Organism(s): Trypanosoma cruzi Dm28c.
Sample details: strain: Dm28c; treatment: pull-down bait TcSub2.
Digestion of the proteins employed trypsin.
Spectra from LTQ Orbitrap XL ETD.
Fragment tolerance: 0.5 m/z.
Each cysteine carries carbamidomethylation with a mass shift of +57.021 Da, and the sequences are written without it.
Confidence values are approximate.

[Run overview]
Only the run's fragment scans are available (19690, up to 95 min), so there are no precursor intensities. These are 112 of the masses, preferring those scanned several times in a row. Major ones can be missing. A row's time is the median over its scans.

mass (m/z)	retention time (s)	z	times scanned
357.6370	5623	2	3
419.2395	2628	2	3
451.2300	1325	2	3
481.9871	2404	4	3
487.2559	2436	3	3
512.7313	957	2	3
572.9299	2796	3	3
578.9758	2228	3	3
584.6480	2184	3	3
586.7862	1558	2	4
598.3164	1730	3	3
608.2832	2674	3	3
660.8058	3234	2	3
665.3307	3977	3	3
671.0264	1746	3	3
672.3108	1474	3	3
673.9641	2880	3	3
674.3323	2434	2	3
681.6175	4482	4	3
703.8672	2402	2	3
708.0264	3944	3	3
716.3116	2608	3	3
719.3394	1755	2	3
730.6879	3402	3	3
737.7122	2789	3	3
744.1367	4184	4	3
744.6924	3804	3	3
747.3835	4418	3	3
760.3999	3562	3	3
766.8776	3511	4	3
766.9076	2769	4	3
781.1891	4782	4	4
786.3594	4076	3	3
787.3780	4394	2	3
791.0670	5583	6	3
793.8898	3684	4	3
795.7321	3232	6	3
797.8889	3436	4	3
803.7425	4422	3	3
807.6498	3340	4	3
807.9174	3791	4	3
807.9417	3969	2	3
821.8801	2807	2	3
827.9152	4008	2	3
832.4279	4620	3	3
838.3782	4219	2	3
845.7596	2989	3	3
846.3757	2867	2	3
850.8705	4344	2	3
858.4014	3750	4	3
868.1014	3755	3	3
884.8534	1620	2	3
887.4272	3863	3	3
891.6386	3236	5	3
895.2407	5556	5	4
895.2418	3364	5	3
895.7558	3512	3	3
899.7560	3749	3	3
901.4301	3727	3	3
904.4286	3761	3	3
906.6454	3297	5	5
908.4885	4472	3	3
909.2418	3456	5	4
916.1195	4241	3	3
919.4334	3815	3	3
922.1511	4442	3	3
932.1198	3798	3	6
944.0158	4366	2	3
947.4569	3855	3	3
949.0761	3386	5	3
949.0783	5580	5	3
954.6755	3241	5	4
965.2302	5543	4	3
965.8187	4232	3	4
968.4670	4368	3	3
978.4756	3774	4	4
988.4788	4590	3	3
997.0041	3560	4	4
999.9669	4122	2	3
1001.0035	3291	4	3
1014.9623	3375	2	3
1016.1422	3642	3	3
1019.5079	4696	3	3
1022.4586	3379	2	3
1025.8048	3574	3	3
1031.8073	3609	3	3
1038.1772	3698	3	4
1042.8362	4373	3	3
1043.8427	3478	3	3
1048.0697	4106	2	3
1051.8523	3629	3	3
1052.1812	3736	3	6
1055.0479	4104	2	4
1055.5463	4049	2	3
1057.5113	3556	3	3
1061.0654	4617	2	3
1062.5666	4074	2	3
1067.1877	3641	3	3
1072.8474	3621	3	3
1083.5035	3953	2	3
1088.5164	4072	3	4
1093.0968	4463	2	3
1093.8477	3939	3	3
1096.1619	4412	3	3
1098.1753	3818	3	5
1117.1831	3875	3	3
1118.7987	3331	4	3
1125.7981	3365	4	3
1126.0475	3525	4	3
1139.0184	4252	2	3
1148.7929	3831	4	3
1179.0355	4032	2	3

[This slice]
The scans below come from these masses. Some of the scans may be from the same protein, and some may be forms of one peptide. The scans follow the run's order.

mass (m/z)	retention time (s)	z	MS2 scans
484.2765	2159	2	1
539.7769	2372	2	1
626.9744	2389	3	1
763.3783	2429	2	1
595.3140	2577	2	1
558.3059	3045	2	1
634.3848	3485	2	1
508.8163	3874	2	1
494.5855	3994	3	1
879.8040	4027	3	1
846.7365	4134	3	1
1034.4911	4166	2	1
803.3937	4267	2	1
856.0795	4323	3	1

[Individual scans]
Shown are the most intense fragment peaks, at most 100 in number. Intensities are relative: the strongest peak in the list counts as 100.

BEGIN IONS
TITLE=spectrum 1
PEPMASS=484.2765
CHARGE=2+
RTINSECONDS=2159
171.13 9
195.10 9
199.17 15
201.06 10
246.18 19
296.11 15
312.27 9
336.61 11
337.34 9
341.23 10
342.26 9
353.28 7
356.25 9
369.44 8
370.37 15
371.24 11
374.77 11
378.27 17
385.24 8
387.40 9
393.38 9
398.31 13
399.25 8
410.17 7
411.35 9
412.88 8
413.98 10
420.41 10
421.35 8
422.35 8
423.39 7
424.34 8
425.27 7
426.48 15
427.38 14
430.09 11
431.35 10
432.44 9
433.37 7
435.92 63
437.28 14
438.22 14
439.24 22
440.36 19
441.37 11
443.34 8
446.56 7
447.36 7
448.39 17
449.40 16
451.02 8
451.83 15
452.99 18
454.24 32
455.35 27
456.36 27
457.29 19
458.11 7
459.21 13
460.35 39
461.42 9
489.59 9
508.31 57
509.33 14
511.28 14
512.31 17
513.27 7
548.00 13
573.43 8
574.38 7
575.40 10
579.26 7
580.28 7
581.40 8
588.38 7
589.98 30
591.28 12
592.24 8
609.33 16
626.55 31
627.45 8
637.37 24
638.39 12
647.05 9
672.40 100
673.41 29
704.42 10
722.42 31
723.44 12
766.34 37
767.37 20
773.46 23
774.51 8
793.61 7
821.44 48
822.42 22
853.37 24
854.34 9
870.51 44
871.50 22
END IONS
Identified fragments: {"195.10": "b2", "246.18": "y2", "296.11": "b3", "341.23": "y3-H2O", "387.40": "y7++", "435.92": "y8++", "443.34": "y4-NH3", "460.35": "y4", "461.42": "y4 isotope", "508.31": "b5", "509.33": "b5 isotope", "575.40": "y5", "581.40": "a6", "591.28": "b6-H2O", "609.33": "b6", "672.40": "y6", "673.41": "y6 isotope", "704.42": "b7-H2O", "722.42": "b7", "723.44": "b7 isotope", "773.46": "y7", "774.51": "y7 isotope", "821.44": "b8", "822.42": "b8 isotope", "870.51": "y8", "871.50": "y8 isotope"}
Match: PPTPDTIVK
Match confidence: secure, 99%

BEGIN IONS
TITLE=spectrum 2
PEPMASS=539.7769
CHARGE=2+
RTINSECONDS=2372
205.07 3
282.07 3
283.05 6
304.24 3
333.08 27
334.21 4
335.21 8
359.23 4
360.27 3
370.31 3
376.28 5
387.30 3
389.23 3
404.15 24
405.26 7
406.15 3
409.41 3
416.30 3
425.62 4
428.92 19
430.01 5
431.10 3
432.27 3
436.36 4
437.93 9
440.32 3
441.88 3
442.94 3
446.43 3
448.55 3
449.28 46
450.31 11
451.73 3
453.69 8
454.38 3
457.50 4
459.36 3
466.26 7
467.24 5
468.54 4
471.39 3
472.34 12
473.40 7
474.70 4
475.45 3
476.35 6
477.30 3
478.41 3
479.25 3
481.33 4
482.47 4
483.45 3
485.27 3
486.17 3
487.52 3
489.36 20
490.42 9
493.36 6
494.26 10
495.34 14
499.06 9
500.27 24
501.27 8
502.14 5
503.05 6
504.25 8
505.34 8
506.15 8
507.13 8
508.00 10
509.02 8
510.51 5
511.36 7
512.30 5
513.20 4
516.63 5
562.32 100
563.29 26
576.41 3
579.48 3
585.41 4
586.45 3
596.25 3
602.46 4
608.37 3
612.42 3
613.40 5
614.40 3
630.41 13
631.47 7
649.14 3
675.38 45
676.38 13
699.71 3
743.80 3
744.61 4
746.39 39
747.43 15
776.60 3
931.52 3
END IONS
Identified fragments: {"205.07": "b2", "333.08": "b3", "335.21": "y2", "404.15": "b4", "405.26": "b4 isotope", "437.93": "y7++", "449.28": "y3", "450.31": "y3 isotope", "500.27": "b5-NH3", "501.27": "b5-NH3 isotope", "562.32": "y4", "563.29": "y4 isotope", "612.42": "b6-H2O", "613.40": "b6-NH3", "630.41": "b6", "675.38": "y5", "676.38": "y5 isotope", "746.39": "y6", "747.43": "y6 isotope", "931.52": "y8"}
Match: FGQAIINCR
Match confidence: secure, 99%

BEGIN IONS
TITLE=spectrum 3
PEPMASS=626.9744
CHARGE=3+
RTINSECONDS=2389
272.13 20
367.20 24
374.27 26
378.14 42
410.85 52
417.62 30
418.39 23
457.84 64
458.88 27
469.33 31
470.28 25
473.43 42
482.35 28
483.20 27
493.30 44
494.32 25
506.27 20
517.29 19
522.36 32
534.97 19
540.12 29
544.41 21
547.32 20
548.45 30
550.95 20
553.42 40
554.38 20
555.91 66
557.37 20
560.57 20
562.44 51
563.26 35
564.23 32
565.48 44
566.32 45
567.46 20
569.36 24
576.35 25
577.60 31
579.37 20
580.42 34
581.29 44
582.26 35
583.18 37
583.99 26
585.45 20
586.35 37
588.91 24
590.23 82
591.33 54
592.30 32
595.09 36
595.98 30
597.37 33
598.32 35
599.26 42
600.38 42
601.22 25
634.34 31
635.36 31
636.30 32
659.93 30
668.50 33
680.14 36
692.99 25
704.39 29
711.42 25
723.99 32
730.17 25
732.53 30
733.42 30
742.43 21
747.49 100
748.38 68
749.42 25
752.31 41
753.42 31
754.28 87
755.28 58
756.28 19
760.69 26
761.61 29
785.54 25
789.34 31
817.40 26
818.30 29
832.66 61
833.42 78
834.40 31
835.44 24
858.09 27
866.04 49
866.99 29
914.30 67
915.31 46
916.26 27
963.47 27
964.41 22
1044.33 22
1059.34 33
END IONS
Identified fragments: {"272.13": "b3", "367.20": "b4-H2O or y7++", "482.35": "y4", "579.37": "y5", "585.45": "y11++", "588.91": "y17+++", "636.30": "y6", "704.39": "y13++", "817.40": "b16++", "1059.34": "b10"}
Match: DVGLSTHFSDSPGPHVAR
Match confidence: probable, 90%

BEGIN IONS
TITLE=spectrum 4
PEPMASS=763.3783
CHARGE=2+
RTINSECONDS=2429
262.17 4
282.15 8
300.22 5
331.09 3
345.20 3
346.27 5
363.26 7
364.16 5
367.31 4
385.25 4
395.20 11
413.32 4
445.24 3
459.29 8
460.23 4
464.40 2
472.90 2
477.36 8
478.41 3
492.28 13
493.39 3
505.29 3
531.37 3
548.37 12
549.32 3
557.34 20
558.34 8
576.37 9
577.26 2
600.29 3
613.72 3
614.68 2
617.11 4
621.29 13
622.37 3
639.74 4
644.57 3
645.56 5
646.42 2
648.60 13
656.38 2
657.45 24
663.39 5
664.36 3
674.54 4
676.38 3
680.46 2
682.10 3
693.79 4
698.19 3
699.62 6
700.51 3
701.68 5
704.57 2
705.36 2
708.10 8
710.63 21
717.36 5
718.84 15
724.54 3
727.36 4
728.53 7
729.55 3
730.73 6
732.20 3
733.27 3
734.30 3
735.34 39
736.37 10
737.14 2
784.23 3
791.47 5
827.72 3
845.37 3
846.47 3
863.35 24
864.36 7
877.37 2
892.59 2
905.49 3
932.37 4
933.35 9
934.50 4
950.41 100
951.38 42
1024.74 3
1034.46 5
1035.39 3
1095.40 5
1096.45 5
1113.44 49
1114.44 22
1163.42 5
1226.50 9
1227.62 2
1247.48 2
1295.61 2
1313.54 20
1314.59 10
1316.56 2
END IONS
Identified fragments: {"262.17": "y2", "282.15": "b3-H2O", "300.22": "b3", "345.20": "y3-H2O", "363.26": "y3", "385.25": "a4", "395.20": "b4-H2O", "413.32": "b4", "492.28": "y4", "493.39": "y4 isotope", "548.37": "a5", "557.34": "y9++", "576.37": "b5", "577.26": "b5 isotope", "621.29": "y5", "622.37": "y5 isotope", "657.45": "y11++", "663.39": "b6", "717.36": "y6-H2O", "735.34": "y6", "736.37": "y6 isotope", "791.47": "b7", "845.37": "y7-H2O", "863.35": "y7", "864.36": "y7 isotope", "905.49": "b8", "932.37": "y8-H2O", "933.35": "y8-NH3", "934.50": "y8-NH3 isotope", "950.41": "y8", "951.38": "y8 isotope", "1034.46": "b9", "1035.39": "b9 isotope", "1096.45": "y9-NH3", "1113.44": "y9", "1114.44": "y9 isotope", "1226.50": "y10", "1227.62": "y10 isotope", "1247.48": "b11-NH3", "1295.61": "y11-H2O", "1313.54": "y11", "1314.59": "y11 isotope"}
Match: LVSLYSQNEETSR
Match confidence: secure, 99%

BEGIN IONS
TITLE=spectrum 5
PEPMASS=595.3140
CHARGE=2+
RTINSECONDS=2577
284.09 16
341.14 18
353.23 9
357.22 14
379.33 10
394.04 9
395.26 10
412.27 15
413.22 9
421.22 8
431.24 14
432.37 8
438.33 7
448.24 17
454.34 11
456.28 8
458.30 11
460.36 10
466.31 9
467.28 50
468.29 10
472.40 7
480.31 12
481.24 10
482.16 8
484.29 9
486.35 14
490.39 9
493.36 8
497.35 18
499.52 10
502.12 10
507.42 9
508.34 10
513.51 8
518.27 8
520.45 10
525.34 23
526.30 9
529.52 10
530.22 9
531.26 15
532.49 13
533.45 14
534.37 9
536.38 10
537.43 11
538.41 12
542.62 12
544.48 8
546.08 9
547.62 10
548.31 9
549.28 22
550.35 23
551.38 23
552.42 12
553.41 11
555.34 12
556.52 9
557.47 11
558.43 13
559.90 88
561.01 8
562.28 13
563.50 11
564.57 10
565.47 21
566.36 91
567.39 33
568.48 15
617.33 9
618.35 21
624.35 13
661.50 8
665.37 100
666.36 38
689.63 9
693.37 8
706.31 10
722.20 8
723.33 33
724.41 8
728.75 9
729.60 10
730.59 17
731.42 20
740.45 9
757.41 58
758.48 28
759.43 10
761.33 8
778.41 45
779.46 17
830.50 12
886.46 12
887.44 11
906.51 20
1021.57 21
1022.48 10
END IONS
Identified fragments: {"284.09": "b3", "412.27": "b4", "467.28": "y3", "468.29": "y3 isotope", "525.34": "b5", "526.30": "b5 isotope", "548.31": "y4-H2O", "549.28": "y4-NH3", "559.90": "y9++", "566.36": "y4", "567.39": "y4 isotope", "624.35": "b6", "665.37": "y5", "666.36": "y5 isotope", "723.33": "b7", "724.41": "b7 isotope", "778.41": "y6", "779.46": "y6 isotope", "886.46": "b8", "906.51": "y7", "1021.57": "y8", "1022.48": "y8 isotope"}
Match: APDQLVVYER
Match confidence: secure, 99%

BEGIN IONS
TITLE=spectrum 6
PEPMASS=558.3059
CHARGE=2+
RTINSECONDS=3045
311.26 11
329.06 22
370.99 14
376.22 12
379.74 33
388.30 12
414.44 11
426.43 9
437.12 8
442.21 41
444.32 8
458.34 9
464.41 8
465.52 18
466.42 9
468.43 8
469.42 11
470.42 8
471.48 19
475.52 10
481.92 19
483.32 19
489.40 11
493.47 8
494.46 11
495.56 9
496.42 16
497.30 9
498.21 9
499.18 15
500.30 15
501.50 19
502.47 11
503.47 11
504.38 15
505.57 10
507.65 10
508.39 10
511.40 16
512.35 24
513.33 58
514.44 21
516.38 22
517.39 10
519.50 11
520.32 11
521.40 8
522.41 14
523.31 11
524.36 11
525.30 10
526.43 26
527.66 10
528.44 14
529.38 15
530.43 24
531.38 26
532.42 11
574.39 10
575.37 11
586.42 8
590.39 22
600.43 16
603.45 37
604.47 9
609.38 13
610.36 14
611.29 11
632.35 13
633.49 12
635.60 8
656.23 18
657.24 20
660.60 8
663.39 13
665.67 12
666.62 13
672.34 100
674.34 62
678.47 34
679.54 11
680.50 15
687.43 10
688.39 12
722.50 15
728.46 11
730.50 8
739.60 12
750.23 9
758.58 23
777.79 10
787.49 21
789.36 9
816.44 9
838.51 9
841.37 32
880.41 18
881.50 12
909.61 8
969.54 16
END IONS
Identified fragments: {"329.06": "b3", "388.30": "y3", "442.21": "b4", "513.33": "b5", "514.44": "b5 isotope", "516.38": "y4", "517.39": "y4 isotope", "586.42": "y5-NH3", "600.43": "b6", "603.45": "y5", "604.47": "y5 isotope", "674.34": "y6", "728.46": "b7", "787.49": "y7", "841.37": "b8", "969.54": "b9"}
Match: [Acetyl]-ASQLASQLQK
Match confidence: secure, 99%

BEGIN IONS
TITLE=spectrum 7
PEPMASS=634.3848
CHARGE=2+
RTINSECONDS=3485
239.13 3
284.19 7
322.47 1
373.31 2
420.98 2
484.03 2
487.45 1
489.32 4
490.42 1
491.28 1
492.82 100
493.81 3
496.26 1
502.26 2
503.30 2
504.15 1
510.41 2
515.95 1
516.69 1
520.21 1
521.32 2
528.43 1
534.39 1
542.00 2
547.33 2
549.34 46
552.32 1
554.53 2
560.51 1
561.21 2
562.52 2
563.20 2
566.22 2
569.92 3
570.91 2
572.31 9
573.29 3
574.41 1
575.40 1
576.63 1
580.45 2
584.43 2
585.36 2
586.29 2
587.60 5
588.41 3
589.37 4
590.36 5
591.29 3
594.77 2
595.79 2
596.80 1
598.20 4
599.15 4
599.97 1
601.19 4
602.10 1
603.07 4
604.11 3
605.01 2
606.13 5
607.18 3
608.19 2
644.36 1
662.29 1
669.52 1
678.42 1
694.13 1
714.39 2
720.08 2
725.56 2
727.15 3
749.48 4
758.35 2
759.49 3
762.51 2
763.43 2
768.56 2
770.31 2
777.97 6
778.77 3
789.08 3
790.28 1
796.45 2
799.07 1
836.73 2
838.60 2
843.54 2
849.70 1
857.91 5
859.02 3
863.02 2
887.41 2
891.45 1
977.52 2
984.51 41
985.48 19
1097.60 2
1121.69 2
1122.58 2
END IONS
Identified fragments: {"284.19": "b3", "492.82": "y9++", "549.34": "y10++", "758.35": "y7", "796.45": "b8", "887.41": "y8", "984.51": "y9", "985.48": "y9 isotope", "1097.60": "y10", "1121.69": "b11", "1122.58": "b11 isotope"}
Match: GILPENATVLLK
Match confidence: secure, 99%

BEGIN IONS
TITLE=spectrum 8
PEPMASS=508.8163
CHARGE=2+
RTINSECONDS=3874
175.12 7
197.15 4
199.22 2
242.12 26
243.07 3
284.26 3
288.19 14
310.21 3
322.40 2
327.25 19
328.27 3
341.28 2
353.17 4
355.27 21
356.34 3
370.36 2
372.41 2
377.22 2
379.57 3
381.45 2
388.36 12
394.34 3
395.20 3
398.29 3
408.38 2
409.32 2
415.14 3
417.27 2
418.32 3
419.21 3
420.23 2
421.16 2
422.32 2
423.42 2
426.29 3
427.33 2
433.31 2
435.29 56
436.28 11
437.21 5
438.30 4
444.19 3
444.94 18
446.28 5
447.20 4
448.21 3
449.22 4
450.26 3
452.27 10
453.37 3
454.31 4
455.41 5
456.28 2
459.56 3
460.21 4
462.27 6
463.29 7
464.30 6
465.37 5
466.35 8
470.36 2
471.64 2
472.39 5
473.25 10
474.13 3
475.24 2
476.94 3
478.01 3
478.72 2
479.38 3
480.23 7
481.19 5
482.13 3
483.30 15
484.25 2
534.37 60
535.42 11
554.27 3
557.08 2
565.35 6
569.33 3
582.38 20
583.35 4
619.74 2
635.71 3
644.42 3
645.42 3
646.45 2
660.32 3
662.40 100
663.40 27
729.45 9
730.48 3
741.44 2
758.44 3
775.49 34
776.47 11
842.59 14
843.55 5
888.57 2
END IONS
Identified fragments: {"175.12": "y1", "242.12": "b3", "288.19": "y2", "327.25": "a4", "355.27": "b4", "356.34": "b4 isotope", "388.36": "y6++", "417.27": "y3-H2O", "435.29": "y3", "436.28": "y3 isotope", "444.94": "y7++", "466.35": "b5-NH3", "473.25": "y8++", "483.30": "b5", "484.25": "b5 isotope", "534.37": "y4", "535.42": "y4 isotope", "565.35": "b6-NH3", "582.38": "b6", "583.35": "b6 isotope", "662.40": "y5", "663.40": "y5 isotope", "729.45": "b7", "730.48": "b7 isotope", "758.44": "y6-NH3", "775.49": "y6", "776.47": "y6 isotope", "842.59": "b8", "843.55": "b8 isotope", "888.57": "y7"}
Match: AGLLQVFLR
Match confidence: secure, 99%

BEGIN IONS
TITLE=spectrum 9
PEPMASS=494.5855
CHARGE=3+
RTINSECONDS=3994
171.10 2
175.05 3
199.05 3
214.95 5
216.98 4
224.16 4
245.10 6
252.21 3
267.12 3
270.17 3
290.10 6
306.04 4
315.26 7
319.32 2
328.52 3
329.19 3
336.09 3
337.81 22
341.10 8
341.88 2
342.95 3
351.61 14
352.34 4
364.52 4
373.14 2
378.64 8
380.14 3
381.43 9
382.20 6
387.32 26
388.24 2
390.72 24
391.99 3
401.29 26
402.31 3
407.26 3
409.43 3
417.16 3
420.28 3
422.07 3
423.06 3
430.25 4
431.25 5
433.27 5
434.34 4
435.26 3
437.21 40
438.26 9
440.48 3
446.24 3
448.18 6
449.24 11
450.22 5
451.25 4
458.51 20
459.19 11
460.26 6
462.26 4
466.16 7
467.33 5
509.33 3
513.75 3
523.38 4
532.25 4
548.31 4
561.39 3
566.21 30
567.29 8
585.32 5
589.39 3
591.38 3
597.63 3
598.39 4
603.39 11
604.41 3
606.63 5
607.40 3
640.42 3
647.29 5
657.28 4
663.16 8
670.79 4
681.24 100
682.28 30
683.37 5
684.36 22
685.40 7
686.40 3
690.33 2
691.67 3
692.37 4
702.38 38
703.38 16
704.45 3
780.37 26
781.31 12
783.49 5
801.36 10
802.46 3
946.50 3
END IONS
Identified fragments: {"171.10": "b2", "175.05": "y1", "341.10": "b6++", "351.61": "y5++", "390.72": "b7++", "401.29": "y6++", "417.16": "y3", "437.21": "y7++", "681.24": "b6", "682.28": "b6 isotope", "684.36": "y5-H2O", "702.38": "y5", "703.38": "y5 isotope", "780.37": "b7", "781.31": "b7 isotope", "801.36": "y6", "802.46": "y6 isotope"}
Match: VAEM[Oxidation]YAVREEIR
Match confidence: favoured, 65%
Other candidates: none of these (outside chance, 35%)

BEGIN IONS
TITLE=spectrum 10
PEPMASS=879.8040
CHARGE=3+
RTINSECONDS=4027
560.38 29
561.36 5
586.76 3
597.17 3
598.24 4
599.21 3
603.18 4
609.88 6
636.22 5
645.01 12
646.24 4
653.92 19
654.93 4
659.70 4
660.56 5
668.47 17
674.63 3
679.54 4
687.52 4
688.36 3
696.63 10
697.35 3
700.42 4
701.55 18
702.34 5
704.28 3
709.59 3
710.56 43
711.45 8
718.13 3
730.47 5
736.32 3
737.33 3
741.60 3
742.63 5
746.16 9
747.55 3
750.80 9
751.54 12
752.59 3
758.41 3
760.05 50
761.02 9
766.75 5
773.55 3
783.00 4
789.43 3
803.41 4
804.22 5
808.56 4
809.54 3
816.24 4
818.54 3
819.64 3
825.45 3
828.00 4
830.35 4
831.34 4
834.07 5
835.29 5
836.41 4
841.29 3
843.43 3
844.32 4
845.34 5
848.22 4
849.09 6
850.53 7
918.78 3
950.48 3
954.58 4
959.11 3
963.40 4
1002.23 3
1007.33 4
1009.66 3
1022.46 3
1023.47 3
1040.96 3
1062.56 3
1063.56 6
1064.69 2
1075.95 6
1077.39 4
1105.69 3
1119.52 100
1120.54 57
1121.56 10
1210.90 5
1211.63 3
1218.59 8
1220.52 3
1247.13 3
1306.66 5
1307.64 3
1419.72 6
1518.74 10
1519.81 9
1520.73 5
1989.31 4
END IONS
Identified fragments: {"560.38": "y10++", "645.01": "b12-H2O++", "653.92": "b12++", "701.55": "b13-H2O++", "710.56": "b13++", "750.80": "b14-H2O++", "760.05": "b14++", "808.56": "b15++", "950.48": "b9", "954.58": "b17++", "1022.46": "y9", "1119.52": "y10", "1120.54": "y10 isotope", "1218.59": "y11", "1306.66": "b12", "1307.64": "b12 isotope", "1419.72": "b13", "1518.74": "b14", "1519.81": "b14 isotope"}
Match: TPTLVIHGMLDQLVPYENGIEVAK
Match confidence: probable, 90%

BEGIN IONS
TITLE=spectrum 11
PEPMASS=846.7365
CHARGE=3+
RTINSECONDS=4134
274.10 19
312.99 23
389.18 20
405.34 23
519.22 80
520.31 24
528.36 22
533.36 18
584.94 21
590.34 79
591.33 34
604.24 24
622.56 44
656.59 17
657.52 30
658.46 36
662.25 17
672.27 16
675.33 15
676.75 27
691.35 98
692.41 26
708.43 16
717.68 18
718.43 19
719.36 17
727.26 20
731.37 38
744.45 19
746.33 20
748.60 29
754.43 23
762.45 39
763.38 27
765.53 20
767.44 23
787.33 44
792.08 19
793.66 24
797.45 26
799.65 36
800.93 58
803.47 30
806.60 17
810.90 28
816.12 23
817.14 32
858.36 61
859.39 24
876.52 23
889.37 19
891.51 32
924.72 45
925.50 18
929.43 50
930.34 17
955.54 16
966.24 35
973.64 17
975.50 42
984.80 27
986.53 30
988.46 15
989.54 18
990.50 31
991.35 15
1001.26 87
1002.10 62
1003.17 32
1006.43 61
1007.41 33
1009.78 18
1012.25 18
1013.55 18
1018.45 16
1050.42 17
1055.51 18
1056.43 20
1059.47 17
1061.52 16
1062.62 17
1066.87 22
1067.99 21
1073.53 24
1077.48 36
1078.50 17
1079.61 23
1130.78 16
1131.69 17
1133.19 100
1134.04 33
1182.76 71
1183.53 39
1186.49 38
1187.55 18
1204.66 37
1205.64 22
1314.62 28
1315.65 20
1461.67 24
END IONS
Identified fragments: {"274.10": "y2", "389.18": "b3", "405.34": "y3", "519.22": "y4", "520.31": "y4 isotope", "584.94": "b12-H2O++", "590.34": "y5", "591.33": "y5 isotope", "622.56": "b13++", "676.75": "y13++", "691.35": "y6", "692.41": "y6 isotope", "731.37": "b15++", "762.45": "y7", "787.33": "b7", "858.36": "b8", "859.39": "b8 isotope", "876.52": "y18++", "889.37": "b18++", "891.51": "y8", "924.72": "b19++", "929.43": "b9", "930.34": "b9 isotope", "986.53": "b10", "988.46": "y9-H2O", "1006.43": "y9", "1007.41": "y9 isotope", "1018.45": "y21++", "1055.51": "b11-H2O", "1056.43": "b11-NH3", "1059.47": "y10-H2O", "1073.53": "b11", "1077.48": "y10", "1078.50": "y10 isotope", "1133.19": "b23++", "1182.76": "b24++", "1186.49": "b12", "1187.55": "b12 isotope", "1314.62": "b14", "1315.65": "b14 isotope", "1461.67": "b15"}
Match: FLQDPDAAAGSIGAFADEATANMVR
Match confidence: secure, 99%

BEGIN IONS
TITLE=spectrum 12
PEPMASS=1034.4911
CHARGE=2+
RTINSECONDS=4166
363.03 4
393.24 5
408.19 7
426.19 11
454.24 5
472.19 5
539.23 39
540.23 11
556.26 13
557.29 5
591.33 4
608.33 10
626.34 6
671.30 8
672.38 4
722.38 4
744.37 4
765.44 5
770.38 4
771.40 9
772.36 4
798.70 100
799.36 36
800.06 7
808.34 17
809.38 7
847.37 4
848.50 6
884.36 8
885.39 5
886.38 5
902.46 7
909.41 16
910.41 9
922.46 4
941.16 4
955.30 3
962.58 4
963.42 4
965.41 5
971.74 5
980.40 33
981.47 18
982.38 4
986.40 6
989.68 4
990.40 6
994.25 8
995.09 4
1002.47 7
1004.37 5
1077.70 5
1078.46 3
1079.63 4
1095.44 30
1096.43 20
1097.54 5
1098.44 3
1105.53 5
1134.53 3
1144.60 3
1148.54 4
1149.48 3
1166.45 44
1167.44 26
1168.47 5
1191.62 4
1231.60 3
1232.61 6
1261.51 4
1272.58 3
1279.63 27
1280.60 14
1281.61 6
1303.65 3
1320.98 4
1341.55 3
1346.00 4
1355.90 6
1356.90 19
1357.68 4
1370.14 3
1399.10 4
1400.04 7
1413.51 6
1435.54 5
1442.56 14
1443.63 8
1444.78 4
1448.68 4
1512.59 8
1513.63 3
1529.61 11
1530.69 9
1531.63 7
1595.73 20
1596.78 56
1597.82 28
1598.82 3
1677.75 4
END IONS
Identified fragments: {"393.24": "y3", "408.19": "b4-H2O", "426.19": "b4", "539.23": "b5", "540.23": "b5 isotope", "556.26": "y4", "557.29": "y4 isotope", "608.33": "b6-H2O", "626.34": "b6", "671.30": "y5", "672.38": "y5 isotope", "771.40": "b7-H2O", "808.34": "y6", "809.38": "y6 isotope", "884.36": "b8-H2O", "902.46": "b8", "909.41": "y7", "910.41": "y7 isotope", "922.46": "y16++", "980.40": "y8", "981.47": "y8 isotope", "1095.44": "y9", "1096.43": "y9 isotope", "1148.54": "y10-H2O", "1166.45": "y10", "1167.44": "y10 isotope", "1232.61": "a12", "1261.51": "y11-H2O", "1279.63": "y11", "1280.60": "y11 isotope", "1442.56": "y12", "1443.63": "y12 isotope", "1512.59": "b14 or y13-NH3", "1529.61": "y13", "1530.69": "y13 isotope"}
Match: [Gln->pyro-Glu]-QLSNLSYLADATHDYAFR
Match confidence: secure, 99%

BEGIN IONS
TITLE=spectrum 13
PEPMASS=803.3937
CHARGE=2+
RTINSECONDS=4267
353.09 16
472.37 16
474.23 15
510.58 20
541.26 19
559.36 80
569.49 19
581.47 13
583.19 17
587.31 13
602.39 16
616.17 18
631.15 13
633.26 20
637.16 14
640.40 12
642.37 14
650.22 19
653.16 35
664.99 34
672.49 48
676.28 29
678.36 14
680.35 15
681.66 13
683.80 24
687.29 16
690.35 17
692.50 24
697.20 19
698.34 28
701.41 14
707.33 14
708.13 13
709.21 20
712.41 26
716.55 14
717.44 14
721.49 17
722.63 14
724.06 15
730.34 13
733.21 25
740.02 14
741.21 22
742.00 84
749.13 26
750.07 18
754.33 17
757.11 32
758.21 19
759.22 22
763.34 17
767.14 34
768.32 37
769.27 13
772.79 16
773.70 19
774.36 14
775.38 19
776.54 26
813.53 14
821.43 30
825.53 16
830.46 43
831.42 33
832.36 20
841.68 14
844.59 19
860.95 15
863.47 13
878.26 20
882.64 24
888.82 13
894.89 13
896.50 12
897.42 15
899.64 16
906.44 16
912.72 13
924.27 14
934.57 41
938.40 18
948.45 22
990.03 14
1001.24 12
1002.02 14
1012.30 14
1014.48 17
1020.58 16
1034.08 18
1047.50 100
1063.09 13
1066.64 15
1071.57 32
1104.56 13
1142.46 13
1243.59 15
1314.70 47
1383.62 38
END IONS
Identified fragments: {"541.26": "b5-H2O", "559.36": "b5", "650.22": "y7", "672.49": "b6", "707.33": "y8", "821.43": "y9", "934.57": "y10", "1047.50": "y11", "1243.59": "b12", "1314.70": "b13"}
Match: DLCAVLLNGGETASVS
Match confidence: probable, 95%

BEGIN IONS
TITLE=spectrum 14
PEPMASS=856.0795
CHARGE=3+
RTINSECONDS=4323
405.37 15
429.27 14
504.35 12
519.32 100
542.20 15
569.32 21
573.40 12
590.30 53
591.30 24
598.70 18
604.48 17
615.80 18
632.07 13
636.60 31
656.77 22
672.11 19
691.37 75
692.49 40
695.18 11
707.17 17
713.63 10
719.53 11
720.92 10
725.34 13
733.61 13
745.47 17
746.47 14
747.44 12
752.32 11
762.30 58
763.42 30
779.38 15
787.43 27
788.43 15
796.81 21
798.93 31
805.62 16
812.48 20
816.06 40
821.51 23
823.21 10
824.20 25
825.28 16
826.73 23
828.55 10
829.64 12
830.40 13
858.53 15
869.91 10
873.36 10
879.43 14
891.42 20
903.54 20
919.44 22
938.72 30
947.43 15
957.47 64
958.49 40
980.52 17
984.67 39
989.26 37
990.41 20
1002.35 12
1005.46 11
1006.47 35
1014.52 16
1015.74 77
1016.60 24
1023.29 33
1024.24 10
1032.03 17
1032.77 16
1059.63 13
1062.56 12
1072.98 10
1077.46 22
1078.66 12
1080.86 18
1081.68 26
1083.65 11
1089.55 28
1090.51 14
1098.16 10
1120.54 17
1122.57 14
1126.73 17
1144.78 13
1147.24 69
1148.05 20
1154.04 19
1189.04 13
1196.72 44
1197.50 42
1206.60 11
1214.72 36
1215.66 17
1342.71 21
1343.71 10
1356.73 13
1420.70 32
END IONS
Identified fragments: {"405.37": "y3", "504.35": "b4", "519.32": "y4", "590.30": "y5", "591.30": "y5 isotope", "636.60": "b13++", "672.11": "b14++", "691.37": "y6", "692.49": "y6 isotope", "733.61": "y14++", "745.47": "b15++ or y7-NH3", "762.30": "y7", "763.42": "y7 isotope", "787.43": "b7", "788.43": "b7 isotope", "805.62": "y16++", "891.42": "y8", "938.72": "b19++", "957.47": "b9", "958.49": "b9 isotope", "989.26": "b20++", "1006.47": "y9", "1014.52": "b10", "1015.74": "b21-H2O++", "1032.03": "y21++", "1077.46": "y10", "1078.66": "y10 isotope", "1081.68": "b22++", "1089.55": "y22++", "1147.24": "b23++", "1196.72": "b24++", "1206.60": "y11-H2O", "1214.72": "b12", "1215.66": "b12 isotope", "1342.71": "b14", "1343.71": "b14 isotope"}
Match: FLQDPDAAVGSIGAFADEATANMVR
Match confidence: secure, 99%

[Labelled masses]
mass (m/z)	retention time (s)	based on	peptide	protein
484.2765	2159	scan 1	PPTPDTIVK	Hydrolase (V5BER0)
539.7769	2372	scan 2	FGQAIINCR	Glycosomal membrane protein (V5D8S7)
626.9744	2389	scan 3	DVGLSTHFSDSPGPHVAR	Hydrolase (V5BER0)
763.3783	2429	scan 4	LVSLYSQNEETSR	Glycosomal membrane protein (V5D8S7)
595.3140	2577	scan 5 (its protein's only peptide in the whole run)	APDQLVVYER	rRNA biogenesis protein (V5BQT5) (rests on one peptide)
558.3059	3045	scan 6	[Acetyl]-ASQLASQLQK	HEAT repeat-containing protein 1 (A0A2V2VHR2)
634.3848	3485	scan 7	GILPENATVLLK	Uncharacterized protein (V5BC46)
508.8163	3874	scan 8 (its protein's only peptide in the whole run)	AGLLQVFLR	Uncharacterized protein (V5B2L3) (rests on one peptide)
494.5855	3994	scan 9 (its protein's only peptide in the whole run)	VAEM[Oxidation]YAVREEIR (uncertain)	Subtilisin-like serine peptidase (V5BDS5), if the peptide is right (rests on one peptide)
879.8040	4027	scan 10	TPTLVIHGMLDQLVPYENGIEVAK	Hydrolase (V5BER0)
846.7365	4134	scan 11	FLQDPDAAAGSIGAFADEATANMVR	R3H domain-containing protein (V5BGS0)
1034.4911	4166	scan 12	[Gln->pyro-Glu]-QLSNLSYLADATHDYAFR	HEAT repeat-containing protein 1 (A0A2V2VHR2)
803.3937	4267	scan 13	DLCAVLLNGGETASVS	R3H domain-containing protein (V5BGS0)
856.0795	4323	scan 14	FLQDPDAAVGSIGAFADEATANMVR	a variant or close relative of R3H domain-containing protein (V5BGS0)

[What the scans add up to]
- Scans 1, 3 and 10: 3 peptides of Hydrolase (TCDM_05110, V5BER0). These scans cover residues 2-10, 71-88 and 248-271 of its 312 residues.
- Scans 2 and 4: 2 peptides of Glycosomal membrane protein (TCDM_08155, V5D8S7). These scans cover residues 38-50 and 55-63 of its 258 residues.
- Scans 6 and 12: 2 peptides of HEAT repeat-containing protein 1 (C4B63_24g172, A0A2V2VHR2). These scans cover residues 2-11 and 2485-2502 of its 2609 residues.
- Scans 11, 13 and 14: 3 peptides of R3H domain-containing protein (TCDM_06409, V5BGS0) or of its close relatives.